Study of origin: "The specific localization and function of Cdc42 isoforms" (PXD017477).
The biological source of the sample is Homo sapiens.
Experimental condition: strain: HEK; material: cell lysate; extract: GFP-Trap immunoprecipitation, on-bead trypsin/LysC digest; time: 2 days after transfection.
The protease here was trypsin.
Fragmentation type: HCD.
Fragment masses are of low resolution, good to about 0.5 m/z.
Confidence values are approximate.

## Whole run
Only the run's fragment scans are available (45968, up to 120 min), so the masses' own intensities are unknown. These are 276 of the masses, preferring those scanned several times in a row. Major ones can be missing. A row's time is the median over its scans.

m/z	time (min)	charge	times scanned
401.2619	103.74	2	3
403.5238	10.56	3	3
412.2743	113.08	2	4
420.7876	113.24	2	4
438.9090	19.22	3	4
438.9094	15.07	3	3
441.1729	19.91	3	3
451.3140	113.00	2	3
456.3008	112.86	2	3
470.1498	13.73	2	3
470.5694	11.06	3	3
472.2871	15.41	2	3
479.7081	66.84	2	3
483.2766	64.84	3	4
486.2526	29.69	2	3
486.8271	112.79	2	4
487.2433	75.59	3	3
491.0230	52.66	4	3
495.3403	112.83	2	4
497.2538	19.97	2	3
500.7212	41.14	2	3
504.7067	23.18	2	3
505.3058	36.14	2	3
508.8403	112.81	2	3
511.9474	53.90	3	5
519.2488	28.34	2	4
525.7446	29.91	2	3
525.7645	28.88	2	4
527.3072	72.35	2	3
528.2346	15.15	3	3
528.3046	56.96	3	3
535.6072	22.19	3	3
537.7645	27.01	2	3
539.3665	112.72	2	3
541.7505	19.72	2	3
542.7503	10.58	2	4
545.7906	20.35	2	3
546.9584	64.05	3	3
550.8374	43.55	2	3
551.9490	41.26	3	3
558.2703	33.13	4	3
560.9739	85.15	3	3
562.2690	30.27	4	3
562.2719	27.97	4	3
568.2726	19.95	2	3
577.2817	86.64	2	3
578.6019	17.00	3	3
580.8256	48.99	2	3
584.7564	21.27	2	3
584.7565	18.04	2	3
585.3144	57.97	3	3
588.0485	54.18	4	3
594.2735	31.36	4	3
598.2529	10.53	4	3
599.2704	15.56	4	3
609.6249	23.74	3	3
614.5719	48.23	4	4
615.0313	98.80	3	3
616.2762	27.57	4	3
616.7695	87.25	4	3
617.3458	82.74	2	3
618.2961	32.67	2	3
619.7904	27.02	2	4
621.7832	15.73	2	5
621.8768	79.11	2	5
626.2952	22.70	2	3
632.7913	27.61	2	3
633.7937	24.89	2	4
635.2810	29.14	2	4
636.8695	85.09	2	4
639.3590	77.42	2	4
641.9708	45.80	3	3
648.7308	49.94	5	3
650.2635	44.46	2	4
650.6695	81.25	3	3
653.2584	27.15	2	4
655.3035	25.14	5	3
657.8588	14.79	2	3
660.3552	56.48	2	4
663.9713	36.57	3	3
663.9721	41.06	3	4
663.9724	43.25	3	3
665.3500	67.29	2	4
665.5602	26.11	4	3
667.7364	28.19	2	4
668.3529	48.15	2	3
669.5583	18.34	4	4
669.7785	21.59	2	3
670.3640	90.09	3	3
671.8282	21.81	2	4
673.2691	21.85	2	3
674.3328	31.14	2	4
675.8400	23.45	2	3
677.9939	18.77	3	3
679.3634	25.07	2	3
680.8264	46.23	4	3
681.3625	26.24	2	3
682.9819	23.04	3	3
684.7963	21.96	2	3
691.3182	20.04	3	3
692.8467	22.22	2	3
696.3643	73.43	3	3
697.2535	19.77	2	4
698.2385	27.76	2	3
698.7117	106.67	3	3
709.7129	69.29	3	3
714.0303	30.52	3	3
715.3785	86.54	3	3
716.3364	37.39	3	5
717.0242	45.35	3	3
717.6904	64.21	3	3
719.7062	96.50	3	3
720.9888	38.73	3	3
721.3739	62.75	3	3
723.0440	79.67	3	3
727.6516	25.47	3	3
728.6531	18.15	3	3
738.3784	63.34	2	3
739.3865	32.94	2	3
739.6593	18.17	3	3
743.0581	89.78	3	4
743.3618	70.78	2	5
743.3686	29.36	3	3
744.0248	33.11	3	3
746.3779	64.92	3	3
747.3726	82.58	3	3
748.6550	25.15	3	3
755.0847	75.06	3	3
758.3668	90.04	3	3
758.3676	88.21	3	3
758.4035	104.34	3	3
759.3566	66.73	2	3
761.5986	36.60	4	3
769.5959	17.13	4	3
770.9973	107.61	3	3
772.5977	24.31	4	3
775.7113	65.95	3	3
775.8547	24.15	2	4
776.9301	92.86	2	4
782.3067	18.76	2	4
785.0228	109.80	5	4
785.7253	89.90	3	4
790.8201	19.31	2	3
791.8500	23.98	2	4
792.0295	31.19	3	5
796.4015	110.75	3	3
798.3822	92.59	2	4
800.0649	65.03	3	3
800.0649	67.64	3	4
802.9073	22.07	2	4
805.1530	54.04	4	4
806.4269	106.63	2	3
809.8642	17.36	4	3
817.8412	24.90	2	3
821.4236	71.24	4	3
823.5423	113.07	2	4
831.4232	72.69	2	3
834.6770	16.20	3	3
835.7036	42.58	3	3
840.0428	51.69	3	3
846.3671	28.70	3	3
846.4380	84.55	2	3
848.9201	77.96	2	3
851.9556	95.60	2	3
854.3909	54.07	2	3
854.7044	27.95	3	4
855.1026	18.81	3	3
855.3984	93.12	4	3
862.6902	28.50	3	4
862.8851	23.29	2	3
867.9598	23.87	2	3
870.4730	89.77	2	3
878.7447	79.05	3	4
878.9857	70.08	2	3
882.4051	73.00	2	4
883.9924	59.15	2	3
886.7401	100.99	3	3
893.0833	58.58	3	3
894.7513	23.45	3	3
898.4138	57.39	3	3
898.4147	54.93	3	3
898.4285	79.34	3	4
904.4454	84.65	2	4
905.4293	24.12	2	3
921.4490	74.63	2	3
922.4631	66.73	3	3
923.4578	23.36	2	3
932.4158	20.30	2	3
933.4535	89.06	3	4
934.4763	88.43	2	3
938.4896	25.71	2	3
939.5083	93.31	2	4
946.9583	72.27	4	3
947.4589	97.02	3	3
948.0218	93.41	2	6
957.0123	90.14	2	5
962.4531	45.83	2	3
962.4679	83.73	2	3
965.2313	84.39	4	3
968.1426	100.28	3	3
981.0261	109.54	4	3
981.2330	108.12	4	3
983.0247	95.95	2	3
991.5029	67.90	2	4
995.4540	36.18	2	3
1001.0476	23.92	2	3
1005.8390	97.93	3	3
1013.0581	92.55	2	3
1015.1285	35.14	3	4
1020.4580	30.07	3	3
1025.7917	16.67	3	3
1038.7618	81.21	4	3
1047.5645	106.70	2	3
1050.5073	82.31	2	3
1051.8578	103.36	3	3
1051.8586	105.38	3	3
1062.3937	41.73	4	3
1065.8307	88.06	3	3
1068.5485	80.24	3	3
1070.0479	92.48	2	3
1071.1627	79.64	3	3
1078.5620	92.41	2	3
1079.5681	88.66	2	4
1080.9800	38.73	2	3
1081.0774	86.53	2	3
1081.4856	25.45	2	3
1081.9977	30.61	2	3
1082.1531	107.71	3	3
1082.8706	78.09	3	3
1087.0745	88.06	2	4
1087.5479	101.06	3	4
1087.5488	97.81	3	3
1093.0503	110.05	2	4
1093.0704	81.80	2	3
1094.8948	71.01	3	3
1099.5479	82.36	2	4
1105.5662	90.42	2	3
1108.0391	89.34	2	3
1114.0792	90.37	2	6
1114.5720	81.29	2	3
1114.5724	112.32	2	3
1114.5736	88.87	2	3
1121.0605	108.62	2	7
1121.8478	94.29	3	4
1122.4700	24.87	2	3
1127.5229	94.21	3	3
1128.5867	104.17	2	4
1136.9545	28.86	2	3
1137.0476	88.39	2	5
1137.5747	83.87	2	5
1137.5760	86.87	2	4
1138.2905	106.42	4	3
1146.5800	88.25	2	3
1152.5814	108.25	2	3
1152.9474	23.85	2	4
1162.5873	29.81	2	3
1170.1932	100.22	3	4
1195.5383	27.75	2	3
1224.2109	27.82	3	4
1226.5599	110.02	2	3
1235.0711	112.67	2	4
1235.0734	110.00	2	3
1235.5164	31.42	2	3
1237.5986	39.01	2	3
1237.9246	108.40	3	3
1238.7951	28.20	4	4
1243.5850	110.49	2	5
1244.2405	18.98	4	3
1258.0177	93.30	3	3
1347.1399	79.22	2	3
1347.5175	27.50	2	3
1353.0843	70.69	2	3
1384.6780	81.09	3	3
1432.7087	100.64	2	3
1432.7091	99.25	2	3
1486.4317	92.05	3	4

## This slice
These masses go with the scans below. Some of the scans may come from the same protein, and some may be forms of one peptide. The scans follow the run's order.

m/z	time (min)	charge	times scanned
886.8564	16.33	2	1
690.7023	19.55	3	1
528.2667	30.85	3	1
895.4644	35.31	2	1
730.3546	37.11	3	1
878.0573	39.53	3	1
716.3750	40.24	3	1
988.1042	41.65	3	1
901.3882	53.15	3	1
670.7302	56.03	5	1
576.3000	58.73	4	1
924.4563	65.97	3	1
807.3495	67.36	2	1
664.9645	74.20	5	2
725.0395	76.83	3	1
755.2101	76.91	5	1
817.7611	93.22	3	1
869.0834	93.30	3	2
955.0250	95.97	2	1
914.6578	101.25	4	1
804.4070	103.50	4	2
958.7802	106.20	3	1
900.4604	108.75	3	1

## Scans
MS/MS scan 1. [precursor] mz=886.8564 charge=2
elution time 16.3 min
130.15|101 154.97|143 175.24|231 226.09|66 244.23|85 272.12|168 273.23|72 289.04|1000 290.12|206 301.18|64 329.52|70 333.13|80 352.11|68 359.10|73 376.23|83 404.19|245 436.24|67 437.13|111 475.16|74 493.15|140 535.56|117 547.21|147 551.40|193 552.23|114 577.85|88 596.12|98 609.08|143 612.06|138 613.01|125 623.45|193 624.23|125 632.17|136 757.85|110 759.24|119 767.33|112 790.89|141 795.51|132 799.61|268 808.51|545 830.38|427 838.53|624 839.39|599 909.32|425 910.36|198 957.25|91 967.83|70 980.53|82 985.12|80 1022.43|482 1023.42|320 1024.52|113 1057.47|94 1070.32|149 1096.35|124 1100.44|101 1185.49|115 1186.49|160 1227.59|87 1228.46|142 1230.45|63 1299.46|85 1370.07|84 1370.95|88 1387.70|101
Leading candidate: AACSAAAMEEDSEASSSR
P(correct): 0.90
What each peak is:
mz,ion
175.24,y1
436.24,y4
838.53,y8
1096.35,y10
1227.59,y11
333.13,b4
404.19,b5
475.16,b6
244.23,y2-H2O
376.23,a5

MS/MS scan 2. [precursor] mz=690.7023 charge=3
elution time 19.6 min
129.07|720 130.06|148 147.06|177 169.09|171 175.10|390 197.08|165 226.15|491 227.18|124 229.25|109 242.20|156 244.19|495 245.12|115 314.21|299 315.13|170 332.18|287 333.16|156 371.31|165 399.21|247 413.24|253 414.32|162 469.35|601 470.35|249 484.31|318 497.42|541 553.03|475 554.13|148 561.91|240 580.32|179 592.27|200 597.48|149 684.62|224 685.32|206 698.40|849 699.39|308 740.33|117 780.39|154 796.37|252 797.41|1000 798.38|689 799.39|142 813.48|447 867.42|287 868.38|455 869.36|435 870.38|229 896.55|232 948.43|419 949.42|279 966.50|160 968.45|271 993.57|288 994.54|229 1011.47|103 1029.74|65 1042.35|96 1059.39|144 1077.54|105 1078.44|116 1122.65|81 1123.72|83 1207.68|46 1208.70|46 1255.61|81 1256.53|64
Leading candidate: IKELNNTC[+31.9898]EPVVTQPKPK
P(correct): 0.40
What each peak is:
mz,ion
147.06,y1
244.19,y2
469.35,y4
597.48,y5
698.40,y6
797.41,y7
399.21,y7^2+
896.55,y8
993.57,y9
497.42,y9^2+
332.18,y9^3+
1122.65,y10
561.91,y10^2+
242.20,b2
371.31,b3
484.31,b4
813.48,b7
948.43,b8
1077.54,b9
129.07,y1-H2O
226.15,y2-H2O
796.37,b7-NH3
1255.61,b11-H2O
580.32,b5-H2O or y5-NH3
470.35,y4 isotope
699.39,y6 isotope
949.42,b8 isotope
994.54,y9 isotope

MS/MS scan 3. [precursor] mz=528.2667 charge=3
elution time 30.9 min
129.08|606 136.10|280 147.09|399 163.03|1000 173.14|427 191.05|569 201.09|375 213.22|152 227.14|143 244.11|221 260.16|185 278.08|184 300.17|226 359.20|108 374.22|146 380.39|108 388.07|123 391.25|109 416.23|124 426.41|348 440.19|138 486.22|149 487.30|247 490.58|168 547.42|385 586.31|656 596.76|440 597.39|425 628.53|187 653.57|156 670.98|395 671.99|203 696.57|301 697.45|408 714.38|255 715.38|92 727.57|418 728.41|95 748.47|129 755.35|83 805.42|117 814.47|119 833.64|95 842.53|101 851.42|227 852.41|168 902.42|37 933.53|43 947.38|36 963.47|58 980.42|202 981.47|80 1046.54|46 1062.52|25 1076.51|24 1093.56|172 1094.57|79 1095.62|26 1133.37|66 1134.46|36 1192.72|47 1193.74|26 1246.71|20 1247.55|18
Leading candidate: SCSLVLEHQPDNIK
P(correct): 0.90
What each peak is:
mz,ion
147.09,y1
260.16,y2
374.22,y3
586.31,y5
714.38,y6
851.42,y7
426.41,y7^2+
980.42,y8
1093.56,y9
547.42,y9^2+
1192.72,y10
596.76,y10^2+
696.57,y12^2+
748.47,y13^2+
191.05,b2
278.08,b3
391.25,b4
129.08,y1-H2O
963.47,y8-NH3
163.03,a2
653.57,y11^2+ or b12-H2O^2+
715.38,y6 isotope
981.47,y8 isotope
1193.74,y10 isotope

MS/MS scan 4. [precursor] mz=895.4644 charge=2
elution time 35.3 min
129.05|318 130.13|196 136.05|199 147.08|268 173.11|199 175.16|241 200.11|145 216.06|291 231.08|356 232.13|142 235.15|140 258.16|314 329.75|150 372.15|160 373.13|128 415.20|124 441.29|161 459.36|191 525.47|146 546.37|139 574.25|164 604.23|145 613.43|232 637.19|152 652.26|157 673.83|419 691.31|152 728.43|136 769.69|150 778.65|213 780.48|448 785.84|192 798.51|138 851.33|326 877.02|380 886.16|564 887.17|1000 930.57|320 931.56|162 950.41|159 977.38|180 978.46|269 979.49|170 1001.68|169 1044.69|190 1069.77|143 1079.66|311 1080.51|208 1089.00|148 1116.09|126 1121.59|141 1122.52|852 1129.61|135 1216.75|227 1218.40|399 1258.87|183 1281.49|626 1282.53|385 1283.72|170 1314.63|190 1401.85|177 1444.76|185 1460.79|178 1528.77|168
Leading candidate: TEVDESQATKEILAQK
P(correct): 0.99
What each peak is:
mz,ion
147.08,y1
459.36,y4
930.57,y8
1001.68,y9
1129.61,y10
1216.75,y11
673.83,y12^2+
1460.79,y13
780.48,y14^2+
231.08,b2
574.25,b5
1218.40,b11
1444.76,b13
129.05,y1-H2O
258.16,y2-NH3
441.29,y4-H2O
1314.63,b12-NH3
886.16,parent-H2O^2+
931.56,y8 isotope

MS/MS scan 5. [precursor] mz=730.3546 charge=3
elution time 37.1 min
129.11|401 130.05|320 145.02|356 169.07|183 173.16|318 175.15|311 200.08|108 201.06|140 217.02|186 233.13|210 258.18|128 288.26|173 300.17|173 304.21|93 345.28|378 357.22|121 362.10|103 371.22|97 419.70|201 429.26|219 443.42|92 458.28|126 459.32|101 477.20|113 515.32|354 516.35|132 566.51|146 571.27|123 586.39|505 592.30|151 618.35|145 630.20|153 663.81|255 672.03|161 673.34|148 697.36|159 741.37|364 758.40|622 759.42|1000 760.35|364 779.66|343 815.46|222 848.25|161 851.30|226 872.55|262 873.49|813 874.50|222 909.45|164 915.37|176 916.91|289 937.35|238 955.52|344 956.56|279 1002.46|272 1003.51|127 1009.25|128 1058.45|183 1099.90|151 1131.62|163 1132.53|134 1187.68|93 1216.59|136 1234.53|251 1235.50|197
Leading candidate: KGVSQTGTPVCEEDGDAGLGIR
P(correct): 0.90
What each peak is:
mz,ion
175.15,y1
288.26,y2
345.28,y3
173.16,y3^2+
458.28,y4
515.32,y5
258.18,y5^2+
586.39,y6
758.40,y8
873.49,y9
1002.46,y10
1131.62,y11
566.51,y11^2+
1234.53,y12
909.45,y18^2+
759.42,b8
955.52,b10
1058.45,b11
1187.68,b12
1216.59,y12-H2O
169.07,b2-NH3
741.37,b8-H2O or y8-NH3
516.35,y5 isotope
760.35,b8 isotope
874.50,y9 isotope
1003.51,y10 isotope
1132.53,y11 isotope
1235.50,y12 isotope

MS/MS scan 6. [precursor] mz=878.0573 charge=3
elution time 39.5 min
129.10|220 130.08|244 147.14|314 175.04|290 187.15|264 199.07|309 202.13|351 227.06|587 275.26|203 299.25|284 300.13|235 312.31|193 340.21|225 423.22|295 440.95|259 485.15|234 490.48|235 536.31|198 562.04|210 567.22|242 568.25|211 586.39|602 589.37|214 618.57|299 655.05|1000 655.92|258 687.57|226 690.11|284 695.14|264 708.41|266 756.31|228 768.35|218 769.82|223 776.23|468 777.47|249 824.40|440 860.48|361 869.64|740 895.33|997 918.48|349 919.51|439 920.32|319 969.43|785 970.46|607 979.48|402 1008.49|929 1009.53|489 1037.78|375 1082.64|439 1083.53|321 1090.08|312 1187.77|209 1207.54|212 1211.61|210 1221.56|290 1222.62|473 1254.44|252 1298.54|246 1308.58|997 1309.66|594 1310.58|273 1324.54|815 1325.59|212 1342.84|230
Leading candidate: NSVHEQEAINSDPELSNCENFQK
P(correct): 0.90
What each peak is:
mz,ion
147.14,y1
275.26,y2
536.31,y4
768.35,y6
969.43,y8
485.15,y8^2+
1082.64,y9
1211.61,y10
1308.58,y11
655.05,y11^2+
756.31,y13^2+
869.64,y15^2+
202.13,b2
567.22,b5
824.40,b7
895.33,b8
1008.49,b9
562.04,b10^2+
1324.54,b12
776.23,b14^2+
129.10,y1-H2O
130.08,y1-NH3
1207.54,y21-NH3^2+ or y21-H2O^2+
970.46,y8 isotope
1009.53,b9 isotope
1083.53,y9 isotope
1309.66,y11 isotope
1325.59,b12 isotope

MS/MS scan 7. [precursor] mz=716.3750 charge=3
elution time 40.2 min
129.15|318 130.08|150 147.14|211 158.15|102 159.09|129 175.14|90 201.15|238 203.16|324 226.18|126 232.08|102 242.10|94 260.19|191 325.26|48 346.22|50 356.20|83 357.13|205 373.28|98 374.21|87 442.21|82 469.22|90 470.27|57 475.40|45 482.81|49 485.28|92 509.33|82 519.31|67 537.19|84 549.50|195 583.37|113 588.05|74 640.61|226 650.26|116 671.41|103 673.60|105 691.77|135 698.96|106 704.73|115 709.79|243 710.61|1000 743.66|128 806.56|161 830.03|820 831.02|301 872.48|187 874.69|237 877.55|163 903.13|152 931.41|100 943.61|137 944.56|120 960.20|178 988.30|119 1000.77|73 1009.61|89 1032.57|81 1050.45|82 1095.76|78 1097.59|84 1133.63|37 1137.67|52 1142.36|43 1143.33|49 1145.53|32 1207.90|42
Leading candidate: EVNGHEVGNNPKELQELLK
P(correct): 0.99
What each peak is:
mz,ion
147.14,y1
260.19,y2
373.28,y3
743.66,y6
872.48,y7
1097.59,y9
691.77,y12^2+
874.69,y15^2+
903.13,y16^2+
960.20,y17^2+
640.61,y17^3+
1009.61,y18^2+
673.60,y18^3+
537.19,b5
1050.45,b10
129.15,y1-H2O
242.10,y2-H2O
356.20,y3-NH3
485.28,y4-NH3
325.26,b3-H2O
519.31,b5-H2O
201.15,a2
549.50,y9^2+ or b15^3+
710.61,parent-H2O^3+

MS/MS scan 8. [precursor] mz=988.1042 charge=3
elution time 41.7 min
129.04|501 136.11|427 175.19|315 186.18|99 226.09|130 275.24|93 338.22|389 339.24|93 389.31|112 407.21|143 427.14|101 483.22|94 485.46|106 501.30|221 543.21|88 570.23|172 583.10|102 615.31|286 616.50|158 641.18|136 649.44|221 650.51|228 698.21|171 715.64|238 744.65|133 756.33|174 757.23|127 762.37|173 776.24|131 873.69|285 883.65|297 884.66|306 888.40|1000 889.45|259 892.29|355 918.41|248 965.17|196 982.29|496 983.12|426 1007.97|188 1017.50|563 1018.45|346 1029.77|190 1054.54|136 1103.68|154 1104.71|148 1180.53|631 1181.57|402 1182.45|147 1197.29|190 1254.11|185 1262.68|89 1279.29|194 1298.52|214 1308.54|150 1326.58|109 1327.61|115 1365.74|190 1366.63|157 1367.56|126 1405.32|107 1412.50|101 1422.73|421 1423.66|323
Leading candidate: YDKYGEKGLEDNQGGQYESWNYYR
P(correct): 0.99
What each peak is:
mz,ion
175.19,y1
338.22,y2
501.30,y3
615.31,y4
888.40,y6
1017.50,y7
1180.53,y8
1308.54,y9
1365.74,y10
1422.73,y11
776.24,y12^2+
1197.29,y20^2+
407.21,b3
570.23,b4
756.33,b6
1054.54,b9
1298.52,b11
892.29,b16^2+
483.22,y3-H2O
389.31,b3-H2O
982.29,parent-H2O^3+
136.11,imm. Y
889.45,y6 isotope
1018.45,y7 isotope
1181.57,y8 isotope
1366.63,y10 isotope
1423.66,y11 isotope

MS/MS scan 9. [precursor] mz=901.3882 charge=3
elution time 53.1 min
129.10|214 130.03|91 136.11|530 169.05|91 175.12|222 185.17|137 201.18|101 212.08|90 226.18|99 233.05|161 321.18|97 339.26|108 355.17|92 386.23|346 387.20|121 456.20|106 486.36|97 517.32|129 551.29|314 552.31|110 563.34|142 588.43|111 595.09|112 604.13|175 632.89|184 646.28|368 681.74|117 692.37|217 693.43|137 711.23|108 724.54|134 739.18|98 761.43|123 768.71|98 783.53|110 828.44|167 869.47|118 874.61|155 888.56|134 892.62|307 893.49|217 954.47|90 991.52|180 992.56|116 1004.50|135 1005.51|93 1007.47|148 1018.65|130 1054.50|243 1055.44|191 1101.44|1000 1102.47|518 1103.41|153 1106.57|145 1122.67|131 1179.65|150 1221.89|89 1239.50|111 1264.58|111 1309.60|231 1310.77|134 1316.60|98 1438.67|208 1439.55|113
Leading candidate: IVHSLDYYNTCEYPNEDEMPNR
P(correct): 0.90
What each peak is:
mz,ion
175.12,y1
386.23,y3
517.32,y4
646.28,y5
761.43,y6
1004.50,y8
1101.44,y9
551.29,y9^2+
1264.58,y10
632.89,y10^2+
828.44,b7
991.52,b8
1309.60,b11
1438.67,b12
185.17,a2
136.11,imm. Y
387.20,y3 isotope
992.56,b8 isotope
1005.51,y8 isotope
1102.47,y9 isotope
1310.77,b11 isotope
1439.55,b12 isotope

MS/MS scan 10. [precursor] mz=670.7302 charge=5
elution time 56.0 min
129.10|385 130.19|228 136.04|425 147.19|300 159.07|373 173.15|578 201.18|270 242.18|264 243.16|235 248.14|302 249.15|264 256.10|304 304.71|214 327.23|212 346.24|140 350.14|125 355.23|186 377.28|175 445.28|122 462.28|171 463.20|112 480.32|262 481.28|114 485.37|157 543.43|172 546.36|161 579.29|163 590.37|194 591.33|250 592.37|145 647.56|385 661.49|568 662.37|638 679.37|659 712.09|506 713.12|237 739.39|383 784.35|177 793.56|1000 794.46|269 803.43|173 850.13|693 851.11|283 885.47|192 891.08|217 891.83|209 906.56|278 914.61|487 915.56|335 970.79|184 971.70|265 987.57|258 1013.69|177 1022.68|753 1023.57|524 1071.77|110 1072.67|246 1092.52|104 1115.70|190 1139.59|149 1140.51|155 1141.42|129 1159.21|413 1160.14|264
Leading candidate: QHTLQAPGSISSVCLELYESDGKNSAKEETK
P(correct): 0.90
What each peak is:
mz,ion
147.19,y1
248.14,y2
377.28,y3
906.56,y8
546.36,y10^2+
712.09,y13^2+
793.56,y14^2+
850.13,y15^2+
914.61,y16^2+
1022.68,y18^2+
1115.70,y20^2+
1159.21,y21^2+
480.32,b4
304.71,b5^2+
679.37,b6
129.10,y1-H2O
1013.69,y18-H2O^2+
350.14,b3-NH3
462.28,b4-H2O
590.37,b5-H2O
591.33,b5-NH3
662.37,b6-NH3
136.04,imm. Y
481.28,b4 isotope

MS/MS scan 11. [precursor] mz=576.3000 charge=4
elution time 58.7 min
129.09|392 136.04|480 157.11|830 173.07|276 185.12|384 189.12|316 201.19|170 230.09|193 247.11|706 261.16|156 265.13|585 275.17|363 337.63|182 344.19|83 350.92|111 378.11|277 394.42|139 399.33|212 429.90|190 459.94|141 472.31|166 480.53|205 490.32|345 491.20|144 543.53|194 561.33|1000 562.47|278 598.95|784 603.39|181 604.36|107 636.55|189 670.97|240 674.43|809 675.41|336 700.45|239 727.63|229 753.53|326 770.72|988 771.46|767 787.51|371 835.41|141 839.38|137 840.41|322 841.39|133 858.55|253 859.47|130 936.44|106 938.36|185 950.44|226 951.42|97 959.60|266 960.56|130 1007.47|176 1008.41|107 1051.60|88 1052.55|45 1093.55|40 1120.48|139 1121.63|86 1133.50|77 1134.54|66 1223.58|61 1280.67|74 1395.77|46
Leading candidate: EYCLGPTHEEAITALIASQKK
P(correct): 0.90
What each peak is:
mz,ion
275.17,y2
490.32,y4
561.33,y5
674.43,y6
337.63,y6^2+
787.51,y7
394.42,y7^2+
858.55,y8
429.90,y8^2+
959.60,y9
480.53,y9^2+
598.95,y17^3+
670.97,y19^3+
950.44,b18^2+
129.09,y1-H2O
472.31,y4-H2O
378.11,b3-H2O
265.13,a2
136.04,imm. Y
562.47,y5 isotope
675.41,y6 isotope
859.47,y8 isotope
960.56,y9 isotope

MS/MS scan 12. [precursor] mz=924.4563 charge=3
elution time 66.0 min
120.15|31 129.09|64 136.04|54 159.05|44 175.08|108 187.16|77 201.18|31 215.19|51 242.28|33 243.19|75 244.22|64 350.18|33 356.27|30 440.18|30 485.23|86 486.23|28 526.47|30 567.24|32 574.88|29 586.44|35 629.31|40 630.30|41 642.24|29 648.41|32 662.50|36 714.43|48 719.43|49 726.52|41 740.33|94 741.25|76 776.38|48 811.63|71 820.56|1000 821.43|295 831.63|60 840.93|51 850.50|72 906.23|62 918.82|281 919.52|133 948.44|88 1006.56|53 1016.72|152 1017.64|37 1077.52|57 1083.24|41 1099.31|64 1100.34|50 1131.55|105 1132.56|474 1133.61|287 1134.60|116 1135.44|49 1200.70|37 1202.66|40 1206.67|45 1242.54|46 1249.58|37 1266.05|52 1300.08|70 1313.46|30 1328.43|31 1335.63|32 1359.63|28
Leading candidate: KGYFEDRRPSANCDPFSVTEALIR
P(correct): 0.90
What each peak is:
mz,ion
175.08,y1
201.18,y3^2+
1132.56,y10
1016.72,y18^2+
740.33,b6
820.56,b14^2+
1242.54,b22^2+
1131.55,b9-H2O
918.82,parent-H2O^3+
120.15,imm. F
136.04,imm. Y
1133.61,y10 isotope

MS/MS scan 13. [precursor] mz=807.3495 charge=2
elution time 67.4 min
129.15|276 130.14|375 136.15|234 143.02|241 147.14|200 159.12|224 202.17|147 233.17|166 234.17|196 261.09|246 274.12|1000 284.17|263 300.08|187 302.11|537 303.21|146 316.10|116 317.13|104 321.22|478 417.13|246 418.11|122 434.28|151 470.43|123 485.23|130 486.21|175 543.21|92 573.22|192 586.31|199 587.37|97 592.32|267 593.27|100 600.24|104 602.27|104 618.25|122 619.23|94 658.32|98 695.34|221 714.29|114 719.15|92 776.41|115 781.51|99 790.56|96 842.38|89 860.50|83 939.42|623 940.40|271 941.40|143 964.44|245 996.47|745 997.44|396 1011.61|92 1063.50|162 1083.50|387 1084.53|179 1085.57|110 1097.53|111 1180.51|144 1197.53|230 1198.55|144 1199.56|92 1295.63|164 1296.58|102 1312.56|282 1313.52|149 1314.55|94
Leading candidate: DWDNSGPFCGTISSK
P(correct): 0.90
What each peak is:
mz,ion
147.14,y1
234.17,y2
321.22,y3
434.28,y4
592.32,y6
695.34,y7
842.38,y8
939.42,y9
470.43,y9^2+
996.47,y10
1083.50,y11
1197.53,y12
1312.56,y13
302.11,b2
417.13,b3
618.25,b5
129.15,y1-H2O
284.17,b2-H2O
600.24,b5-H2O
274.12,a2
1180.51,b11 or y12-NH3
159.12,imm. W
593.27,y6 isotope
940.40,y9 isotope
997.44,y10 isotope
1084.53,y11 isotope
1198.55,y12 isotope
1313.52,y13 isotope

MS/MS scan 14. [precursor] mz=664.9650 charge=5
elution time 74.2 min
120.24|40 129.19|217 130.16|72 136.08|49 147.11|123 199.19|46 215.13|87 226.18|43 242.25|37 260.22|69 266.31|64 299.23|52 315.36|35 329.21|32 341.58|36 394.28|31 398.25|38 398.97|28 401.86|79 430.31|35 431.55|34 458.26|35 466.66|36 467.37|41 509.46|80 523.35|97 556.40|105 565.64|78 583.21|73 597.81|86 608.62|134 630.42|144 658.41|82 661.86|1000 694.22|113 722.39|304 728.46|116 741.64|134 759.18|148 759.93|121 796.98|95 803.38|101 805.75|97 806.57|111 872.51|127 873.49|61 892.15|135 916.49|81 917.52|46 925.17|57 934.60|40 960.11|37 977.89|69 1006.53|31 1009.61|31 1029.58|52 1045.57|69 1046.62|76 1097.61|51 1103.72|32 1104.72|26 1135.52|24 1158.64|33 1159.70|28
Against scan 7, the neutral mass is about 1173.69 Da heavier. Recurring here: that scan's y1, y2, y7, y9, y17^2+ and y18^2+.
Leading candidate: QGLLHVGDIIKEVNGHEVGNNPKELQELLK
P(correct): 0.99
What each peak is:
mz,ion
147.11,y1
260.22,y2
630.42,y5
872.51,y7
1097.61,y9
741.64,y13^2+
960.11,y17^2+
1009.61,y18^2+
796.98,y21^3+
299.23,b3
467.37,b9^2+
1046.62,b10
129.19,y1-H2O
242.25,y2-H2O
394.28,b4-H2O
803.38,b8-NH3
916.49,b9-NH3
1029.58,b10-NH3
759.18,b14^2+ or y20^3+
892.15,y24^3+ or b25-H2O^3+
873.49,y7 isotope
917.52,b9-NH3 isotope

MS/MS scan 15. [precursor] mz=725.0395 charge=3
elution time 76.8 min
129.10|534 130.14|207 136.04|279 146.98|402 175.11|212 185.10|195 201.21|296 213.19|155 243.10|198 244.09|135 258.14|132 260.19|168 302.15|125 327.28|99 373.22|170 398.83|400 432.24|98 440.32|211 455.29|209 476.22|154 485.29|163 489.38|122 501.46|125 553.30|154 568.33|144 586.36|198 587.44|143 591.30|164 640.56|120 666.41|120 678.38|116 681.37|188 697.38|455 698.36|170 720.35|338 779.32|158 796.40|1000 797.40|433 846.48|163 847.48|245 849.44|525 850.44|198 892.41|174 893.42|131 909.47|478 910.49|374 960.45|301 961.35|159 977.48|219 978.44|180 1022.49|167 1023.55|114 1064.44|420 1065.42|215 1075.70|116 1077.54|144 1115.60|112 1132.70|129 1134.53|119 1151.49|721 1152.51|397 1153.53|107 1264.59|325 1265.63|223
Leading candidate: DLKPENVLLSSQEEDCLIK
P(correct): 0.90
What each peak is:
mz,ion
146.98,y1
260.19,y2
373.22,y3
476.22,y4
591.30,y5
720.35,y6
849.44,y7
977.48,y8
489.38,y8^2+
1064.44,y9
1151.49,y10
1264.59,y11
697.38,b6
796.40,b7
398.83,b7^2+
909.47,b8
455.29,b8^2+
1022.49,b9
129.10,y1-H2O
960.45,y8-NH3
1134.53,y10-NH3
698.36,b6 isotope
797.40,b7 isotope
850.44,y7 isotope
961.35,y8-NH3 isotope
1023.55,b9 isotope
1065.42,y9 isotope
1152.51,y10 isotope
1265.63,y11 isotope

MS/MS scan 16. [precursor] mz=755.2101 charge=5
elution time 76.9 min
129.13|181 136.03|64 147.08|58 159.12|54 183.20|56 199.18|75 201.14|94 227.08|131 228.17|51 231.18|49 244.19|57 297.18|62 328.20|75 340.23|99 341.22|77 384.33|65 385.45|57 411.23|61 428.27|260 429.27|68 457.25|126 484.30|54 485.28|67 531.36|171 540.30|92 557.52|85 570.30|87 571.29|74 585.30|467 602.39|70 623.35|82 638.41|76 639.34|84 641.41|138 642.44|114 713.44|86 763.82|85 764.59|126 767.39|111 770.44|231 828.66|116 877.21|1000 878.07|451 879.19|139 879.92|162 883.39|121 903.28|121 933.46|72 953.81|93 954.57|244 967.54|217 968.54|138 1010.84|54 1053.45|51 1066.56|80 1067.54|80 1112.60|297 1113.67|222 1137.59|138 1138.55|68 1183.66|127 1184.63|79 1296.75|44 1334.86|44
Leading candidate: unknown

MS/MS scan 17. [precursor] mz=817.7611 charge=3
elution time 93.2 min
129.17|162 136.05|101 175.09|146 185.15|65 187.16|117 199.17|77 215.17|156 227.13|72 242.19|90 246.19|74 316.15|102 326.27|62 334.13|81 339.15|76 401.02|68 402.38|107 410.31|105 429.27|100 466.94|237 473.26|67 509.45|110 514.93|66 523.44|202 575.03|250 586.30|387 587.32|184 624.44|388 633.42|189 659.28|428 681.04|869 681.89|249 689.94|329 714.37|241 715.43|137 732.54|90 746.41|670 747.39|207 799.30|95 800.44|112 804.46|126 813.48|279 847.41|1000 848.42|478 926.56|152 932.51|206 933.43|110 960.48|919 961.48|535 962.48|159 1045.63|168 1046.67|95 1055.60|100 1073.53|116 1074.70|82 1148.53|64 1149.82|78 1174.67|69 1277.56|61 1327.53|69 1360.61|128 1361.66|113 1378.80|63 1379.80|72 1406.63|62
Leading candidate: IPQSHIQQICETILTSGENLAR
P(correct): 0.90
What each peak is:
mz,ion
175.09,y1
246.19,y2
473.26,y4
659.28,y6
746.41,y7
847.41,y8
960.48,y9
1073.53,y10
1174.67,y11
1406.63,y13
339.15,b3
804.46,b7
932.51,b8
466.94,b8^2+
1045.63,b9
523.44,b9^2+
1148.53,b10
575.03,b10^2+
1277.56,b11
1378.80,b12
689.94,b12^2+
1055.60,y10-H2O
681.04,b12-H2O^2+
747.39,y7 isotope
848.42,y8 isotope
933.43,b8 isotope
961.48,y9 isotope
1046.67,b9 isotope
1074.70,y10 isotope

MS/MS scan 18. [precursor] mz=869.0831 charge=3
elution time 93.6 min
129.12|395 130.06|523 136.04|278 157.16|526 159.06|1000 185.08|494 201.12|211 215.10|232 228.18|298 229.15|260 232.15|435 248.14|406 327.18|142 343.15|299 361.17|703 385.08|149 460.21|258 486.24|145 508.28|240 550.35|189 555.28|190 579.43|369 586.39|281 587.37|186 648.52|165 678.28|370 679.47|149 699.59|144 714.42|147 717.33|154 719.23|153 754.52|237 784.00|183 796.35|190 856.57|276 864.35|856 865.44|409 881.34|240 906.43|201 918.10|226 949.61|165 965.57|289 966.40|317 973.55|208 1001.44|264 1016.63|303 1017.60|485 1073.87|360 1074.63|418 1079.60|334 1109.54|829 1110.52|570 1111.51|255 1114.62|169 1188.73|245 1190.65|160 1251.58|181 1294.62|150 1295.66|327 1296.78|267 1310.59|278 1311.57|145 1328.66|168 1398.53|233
Leading candidate: ALEDPAHFEVWCQNTGEVAFLTK
P(correct): 0.90
What each peak is:
mz,ion
248.14,y2
361.17,y3
508.28,y4
579.43,y5
678.28,y6
864.35,y8
965.57,y9
1079.60,y10
1310.59,y12
185.08,b2
881.34,b8
1109.54,b10
555.28,b10^2+
1295.66,b11
648.52,b11^2+
1398.53,b12
129.12,y1-H2O
343.15,y3-H2O
1190.65,y11-NH3
157.16,a2
159.06,imm. W
679.47,y6 isotope
865.44,y8 isotope
1110.52,b10 isotope
1296.78,b11 isotope
1311.57,y12 isotope

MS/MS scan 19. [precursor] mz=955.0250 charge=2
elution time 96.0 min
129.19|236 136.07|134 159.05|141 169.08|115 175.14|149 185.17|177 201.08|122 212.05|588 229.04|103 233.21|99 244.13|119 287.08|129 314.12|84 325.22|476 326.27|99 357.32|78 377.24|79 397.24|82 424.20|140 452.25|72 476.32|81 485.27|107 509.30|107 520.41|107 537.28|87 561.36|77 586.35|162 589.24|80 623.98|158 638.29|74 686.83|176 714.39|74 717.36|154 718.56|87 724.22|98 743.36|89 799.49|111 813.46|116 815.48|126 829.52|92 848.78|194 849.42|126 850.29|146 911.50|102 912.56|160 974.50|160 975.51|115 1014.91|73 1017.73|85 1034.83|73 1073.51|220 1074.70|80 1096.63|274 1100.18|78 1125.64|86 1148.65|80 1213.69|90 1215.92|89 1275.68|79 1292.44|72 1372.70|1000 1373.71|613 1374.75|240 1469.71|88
Leading candidate: VLPNLPCVVQEGAIVMAR
P(correct): 0.90
What each peak is:
mz,ion
175.14,y1
377.24,y3
476.32,y4
589.24,y5
717.36,y7
974.50,y9
1073.51,y10
1275.68,y12
638.29,y12^2+
1372.70,y13
686.83,y13^2+
743.36,y14^2+
849.42,y16^2+
424.20,b4
537.28,b5
229.04,y2-NH3
520.41,b5-NH3
185.17,a2
509.30,a5
718.56,y7 isotope
975.51,y9 isotope
1074.70,y10 isotope
1373.71,y13 isotope

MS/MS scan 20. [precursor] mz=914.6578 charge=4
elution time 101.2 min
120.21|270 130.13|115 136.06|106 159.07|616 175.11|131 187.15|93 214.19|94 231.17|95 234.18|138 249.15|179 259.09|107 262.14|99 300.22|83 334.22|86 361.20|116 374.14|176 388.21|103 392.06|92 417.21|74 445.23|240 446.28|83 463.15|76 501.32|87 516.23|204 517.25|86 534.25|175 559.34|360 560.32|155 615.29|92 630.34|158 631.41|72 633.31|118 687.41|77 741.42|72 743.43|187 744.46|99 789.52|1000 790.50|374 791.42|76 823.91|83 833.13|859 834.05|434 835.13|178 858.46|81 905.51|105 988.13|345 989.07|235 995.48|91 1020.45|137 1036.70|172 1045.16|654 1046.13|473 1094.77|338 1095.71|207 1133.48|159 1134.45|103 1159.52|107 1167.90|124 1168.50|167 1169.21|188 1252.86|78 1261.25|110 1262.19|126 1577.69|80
Leading candidate: EFDAAVNSGELWFVNFYSPGCSHCHDLAPTWR
P(correct): 0.90
What each peak is:
mz,ion
175.11,y1
361.20,y2
559.34,y4
630.34,y5
743.43,y6
858.46,y7
995.48,y8
1169.21,y20^2+
1262.19,y21^2+
392.06,b3
463.15,b4
534.25,b5
633.31,b6
1020.45,b10
1133.48,b11
1167.90,b21^2+
259.09,b2-H2O
516.23,b5-H2O
615.29,b6-H2O
249.15,a2
374.14,b3-H2O or b7^2+
445.23,b4-H2O or y3-NH3
120.21,imm. F
136.06,imm. Y
159.07,imm. W
517.25,b5-H2O isotope
560.32,y4 isotope
631.41,y5 isotope
744.46,y6 isotope
1134.45,b11 isotope

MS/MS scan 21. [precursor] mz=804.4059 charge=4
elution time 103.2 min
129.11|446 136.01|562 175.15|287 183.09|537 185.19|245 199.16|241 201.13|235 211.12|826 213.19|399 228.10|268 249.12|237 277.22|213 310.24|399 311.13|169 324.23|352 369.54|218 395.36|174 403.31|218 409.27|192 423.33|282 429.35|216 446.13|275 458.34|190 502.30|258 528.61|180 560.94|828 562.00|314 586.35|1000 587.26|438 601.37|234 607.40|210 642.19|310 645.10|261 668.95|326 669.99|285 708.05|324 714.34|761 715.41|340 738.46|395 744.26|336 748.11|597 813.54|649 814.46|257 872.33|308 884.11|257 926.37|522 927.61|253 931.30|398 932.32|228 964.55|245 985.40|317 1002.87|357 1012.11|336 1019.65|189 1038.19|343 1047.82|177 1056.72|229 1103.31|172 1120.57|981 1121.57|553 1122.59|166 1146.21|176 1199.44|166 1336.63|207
Leading candidate: LPLVVEDFVKDSGACFSASEPDAVHVVLDR
P(correct): 0.90
What each peak is:
mz,ion
175.15,y1
403.31,y3
502.30,y4
601.37,y5
738.46,y6
1120.57,y10
560.94,y10^2+
1336.63,y12
668.95,y12^2+
1038.19,y20^2+
964.55,y27^3+
211.12,b2
324.23,b3
423.33,b4
1047.82,b20^2+
183.09,a2
1121.57,y10 isotope

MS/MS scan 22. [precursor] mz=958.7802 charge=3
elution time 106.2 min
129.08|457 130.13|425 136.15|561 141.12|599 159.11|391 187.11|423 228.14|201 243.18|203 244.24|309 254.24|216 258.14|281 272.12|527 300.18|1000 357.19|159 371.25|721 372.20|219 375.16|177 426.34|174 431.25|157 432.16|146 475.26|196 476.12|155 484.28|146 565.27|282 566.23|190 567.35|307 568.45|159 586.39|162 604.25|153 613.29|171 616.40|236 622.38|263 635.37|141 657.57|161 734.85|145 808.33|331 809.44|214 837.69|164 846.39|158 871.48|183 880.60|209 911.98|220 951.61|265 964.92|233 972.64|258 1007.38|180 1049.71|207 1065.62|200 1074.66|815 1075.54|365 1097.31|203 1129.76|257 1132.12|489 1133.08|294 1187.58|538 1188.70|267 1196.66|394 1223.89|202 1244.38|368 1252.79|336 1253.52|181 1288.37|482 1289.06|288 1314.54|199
Leading candidate: LWALQDGFANLECVNDNYWFGRDK
P(correct): 0.90
What each peak is:
mz,ion
475.26,y4
622.38,y5
808.33,y6
1314.54,y10
972.64,y16^2+
1074.66,y18^2+
1132.12,y19^2+
1252.79,y21^2+
1288.37,y22^2+
300.18,b2
371.25,b3
484.28,b4
129.08,y1-H2O
604.25,y5-H2O
1065.62,y18-H2O^2+
272.12,a2
136.15,imm. Y
159.11,imm. W
372.20,b3 isotope
809.44,y6 isotope

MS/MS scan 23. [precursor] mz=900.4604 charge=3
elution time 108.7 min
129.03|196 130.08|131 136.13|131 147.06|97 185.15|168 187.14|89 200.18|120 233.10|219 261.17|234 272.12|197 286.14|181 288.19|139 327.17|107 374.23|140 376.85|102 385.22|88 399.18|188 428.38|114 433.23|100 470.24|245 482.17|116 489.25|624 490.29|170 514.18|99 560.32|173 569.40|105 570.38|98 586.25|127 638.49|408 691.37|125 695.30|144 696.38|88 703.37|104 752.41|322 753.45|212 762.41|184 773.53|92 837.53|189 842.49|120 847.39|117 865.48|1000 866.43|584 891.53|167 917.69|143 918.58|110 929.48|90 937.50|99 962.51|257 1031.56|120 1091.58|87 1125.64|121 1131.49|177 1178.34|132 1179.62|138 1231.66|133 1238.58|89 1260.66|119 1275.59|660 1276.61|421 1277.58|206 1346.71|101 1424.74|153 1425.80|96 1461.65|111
Leading candidate: HLLSLMGIPYLDAPSEAEASCAALVK
P(correct): 0.90
What each peak is:
mz,ion
147.06,y1
691.37,y7
762.41,y8
891.53,y9
1091.58,y11
1275.59,y13
638.49,y13^2+
1346.71,y14
1461.65,y15
695.30,b6
752.41,b7
376.85,b7^2+
865.48,b8
1125.64,b10
1238.58,b11
1424.74,b13
233.10,b2-H2O
847.39,b8-H2O
837.53,a8
433.23,b4-H2O or b8^2+
962.51,y10 or b9
136.13,imm. Y
866.43,b8 isotope
1276.61,y13 isotope
1425.80,b13 isotope

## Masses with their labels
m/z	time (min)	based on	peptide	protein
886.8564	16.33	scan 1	AACSAAAMEEDSEASSSR	UBE3A
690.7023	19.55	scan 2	IKELNNTC[+31.9898]EPVVTQPKPK (only a guess)	HSPH1, if the peptide is right
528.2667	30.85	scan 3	SCSLVLEHQPDNIK	FKBP8
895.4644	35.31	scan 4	TEVDESQATKEILAQK	DLGAP5
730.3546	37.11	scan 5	KGVSQTGTPVCEEDGDAGLGIR	TP53BP1
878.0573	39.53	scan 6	NSVHEQEAINSDPELSNCENFQK	SKA3
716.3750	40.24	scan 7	EVNGHEVGNNPKELQELLK	PALS2
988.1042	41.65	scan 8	YDKYGEKGLEDNQGGQYESWNYYR	DNAJC10
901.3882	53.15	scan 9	IVHSLDYYNTCEYPNEDEMPNR	SRRT
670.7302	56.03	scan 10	QHTLQAPGSISSVCLELYESDGKNSAKEETK	HSPA14
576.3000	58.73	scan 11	EYCLGPTHEEAITALIASQKK	PARS2
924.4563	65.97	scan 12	KGYFEDRRPSANCDPFSVTEALIR	GLUL
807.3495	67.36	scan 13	DWDNSGPFCGTISSK	PALS2
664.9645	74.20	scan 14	QGLLHVGDIIKEVNGHEVGNNPKELQELLK	PALS2
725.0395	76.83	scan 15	DLKPENVLLSSQEEDCLIK	CHEK2
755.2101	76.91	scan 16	not assigned	-
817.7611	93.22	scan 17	IPQSHIQQICETILTSGENLAR	LANCL1
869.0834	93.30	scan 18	ALEDPAHFEVWCQNTGEVAFLTK	PARS2
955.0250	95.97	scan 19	VLPNLPCVVQEGAIVMAR	PYCR3
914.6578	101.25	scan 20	EFDAAVNSGELWFVNFYSPGCSHCHDLAPTWR	DNAJC10
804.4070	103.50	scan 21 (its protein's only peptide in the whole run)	LPLVVEDFVKDSGACFSASEPDAVHVVLDR	GATD1 (rests on one peptide)
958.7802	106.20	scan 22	LWALQDGFANLECVNDNYWFGRDK	CHEK2
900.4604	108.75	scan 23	HLLSLMGIPYLDAPSEAEASCAALVK	FEN1

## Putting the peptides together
- Scans 7, 13 and 14: 3 peptides of Protein PALS2 (PALS2, Q9NZW5). These scans cover residues 166-195 and 290-304 of its 540 residues.
- Scans 8 and 20: 2 peptides of DnaJ homolog subfamily C member 10 (DNAJC10, Q8IXB1). These scans cover residues 96-119 and 138-169 of its 793 residues.
- Scans 11 and 18: 2 peptides of Probable proline--tRNA ligase, mitochondrial (PARS2, Q7L3T8). These scans cover residues 151-171 and 440-462 of its 475 residues.
- Scans 15 and 22: 2 peptides of Serine/threonine-protein kinase Chk2 (CHEK2, O96017). These scans cover residues 96-119 and 347-365 of its 543 residues.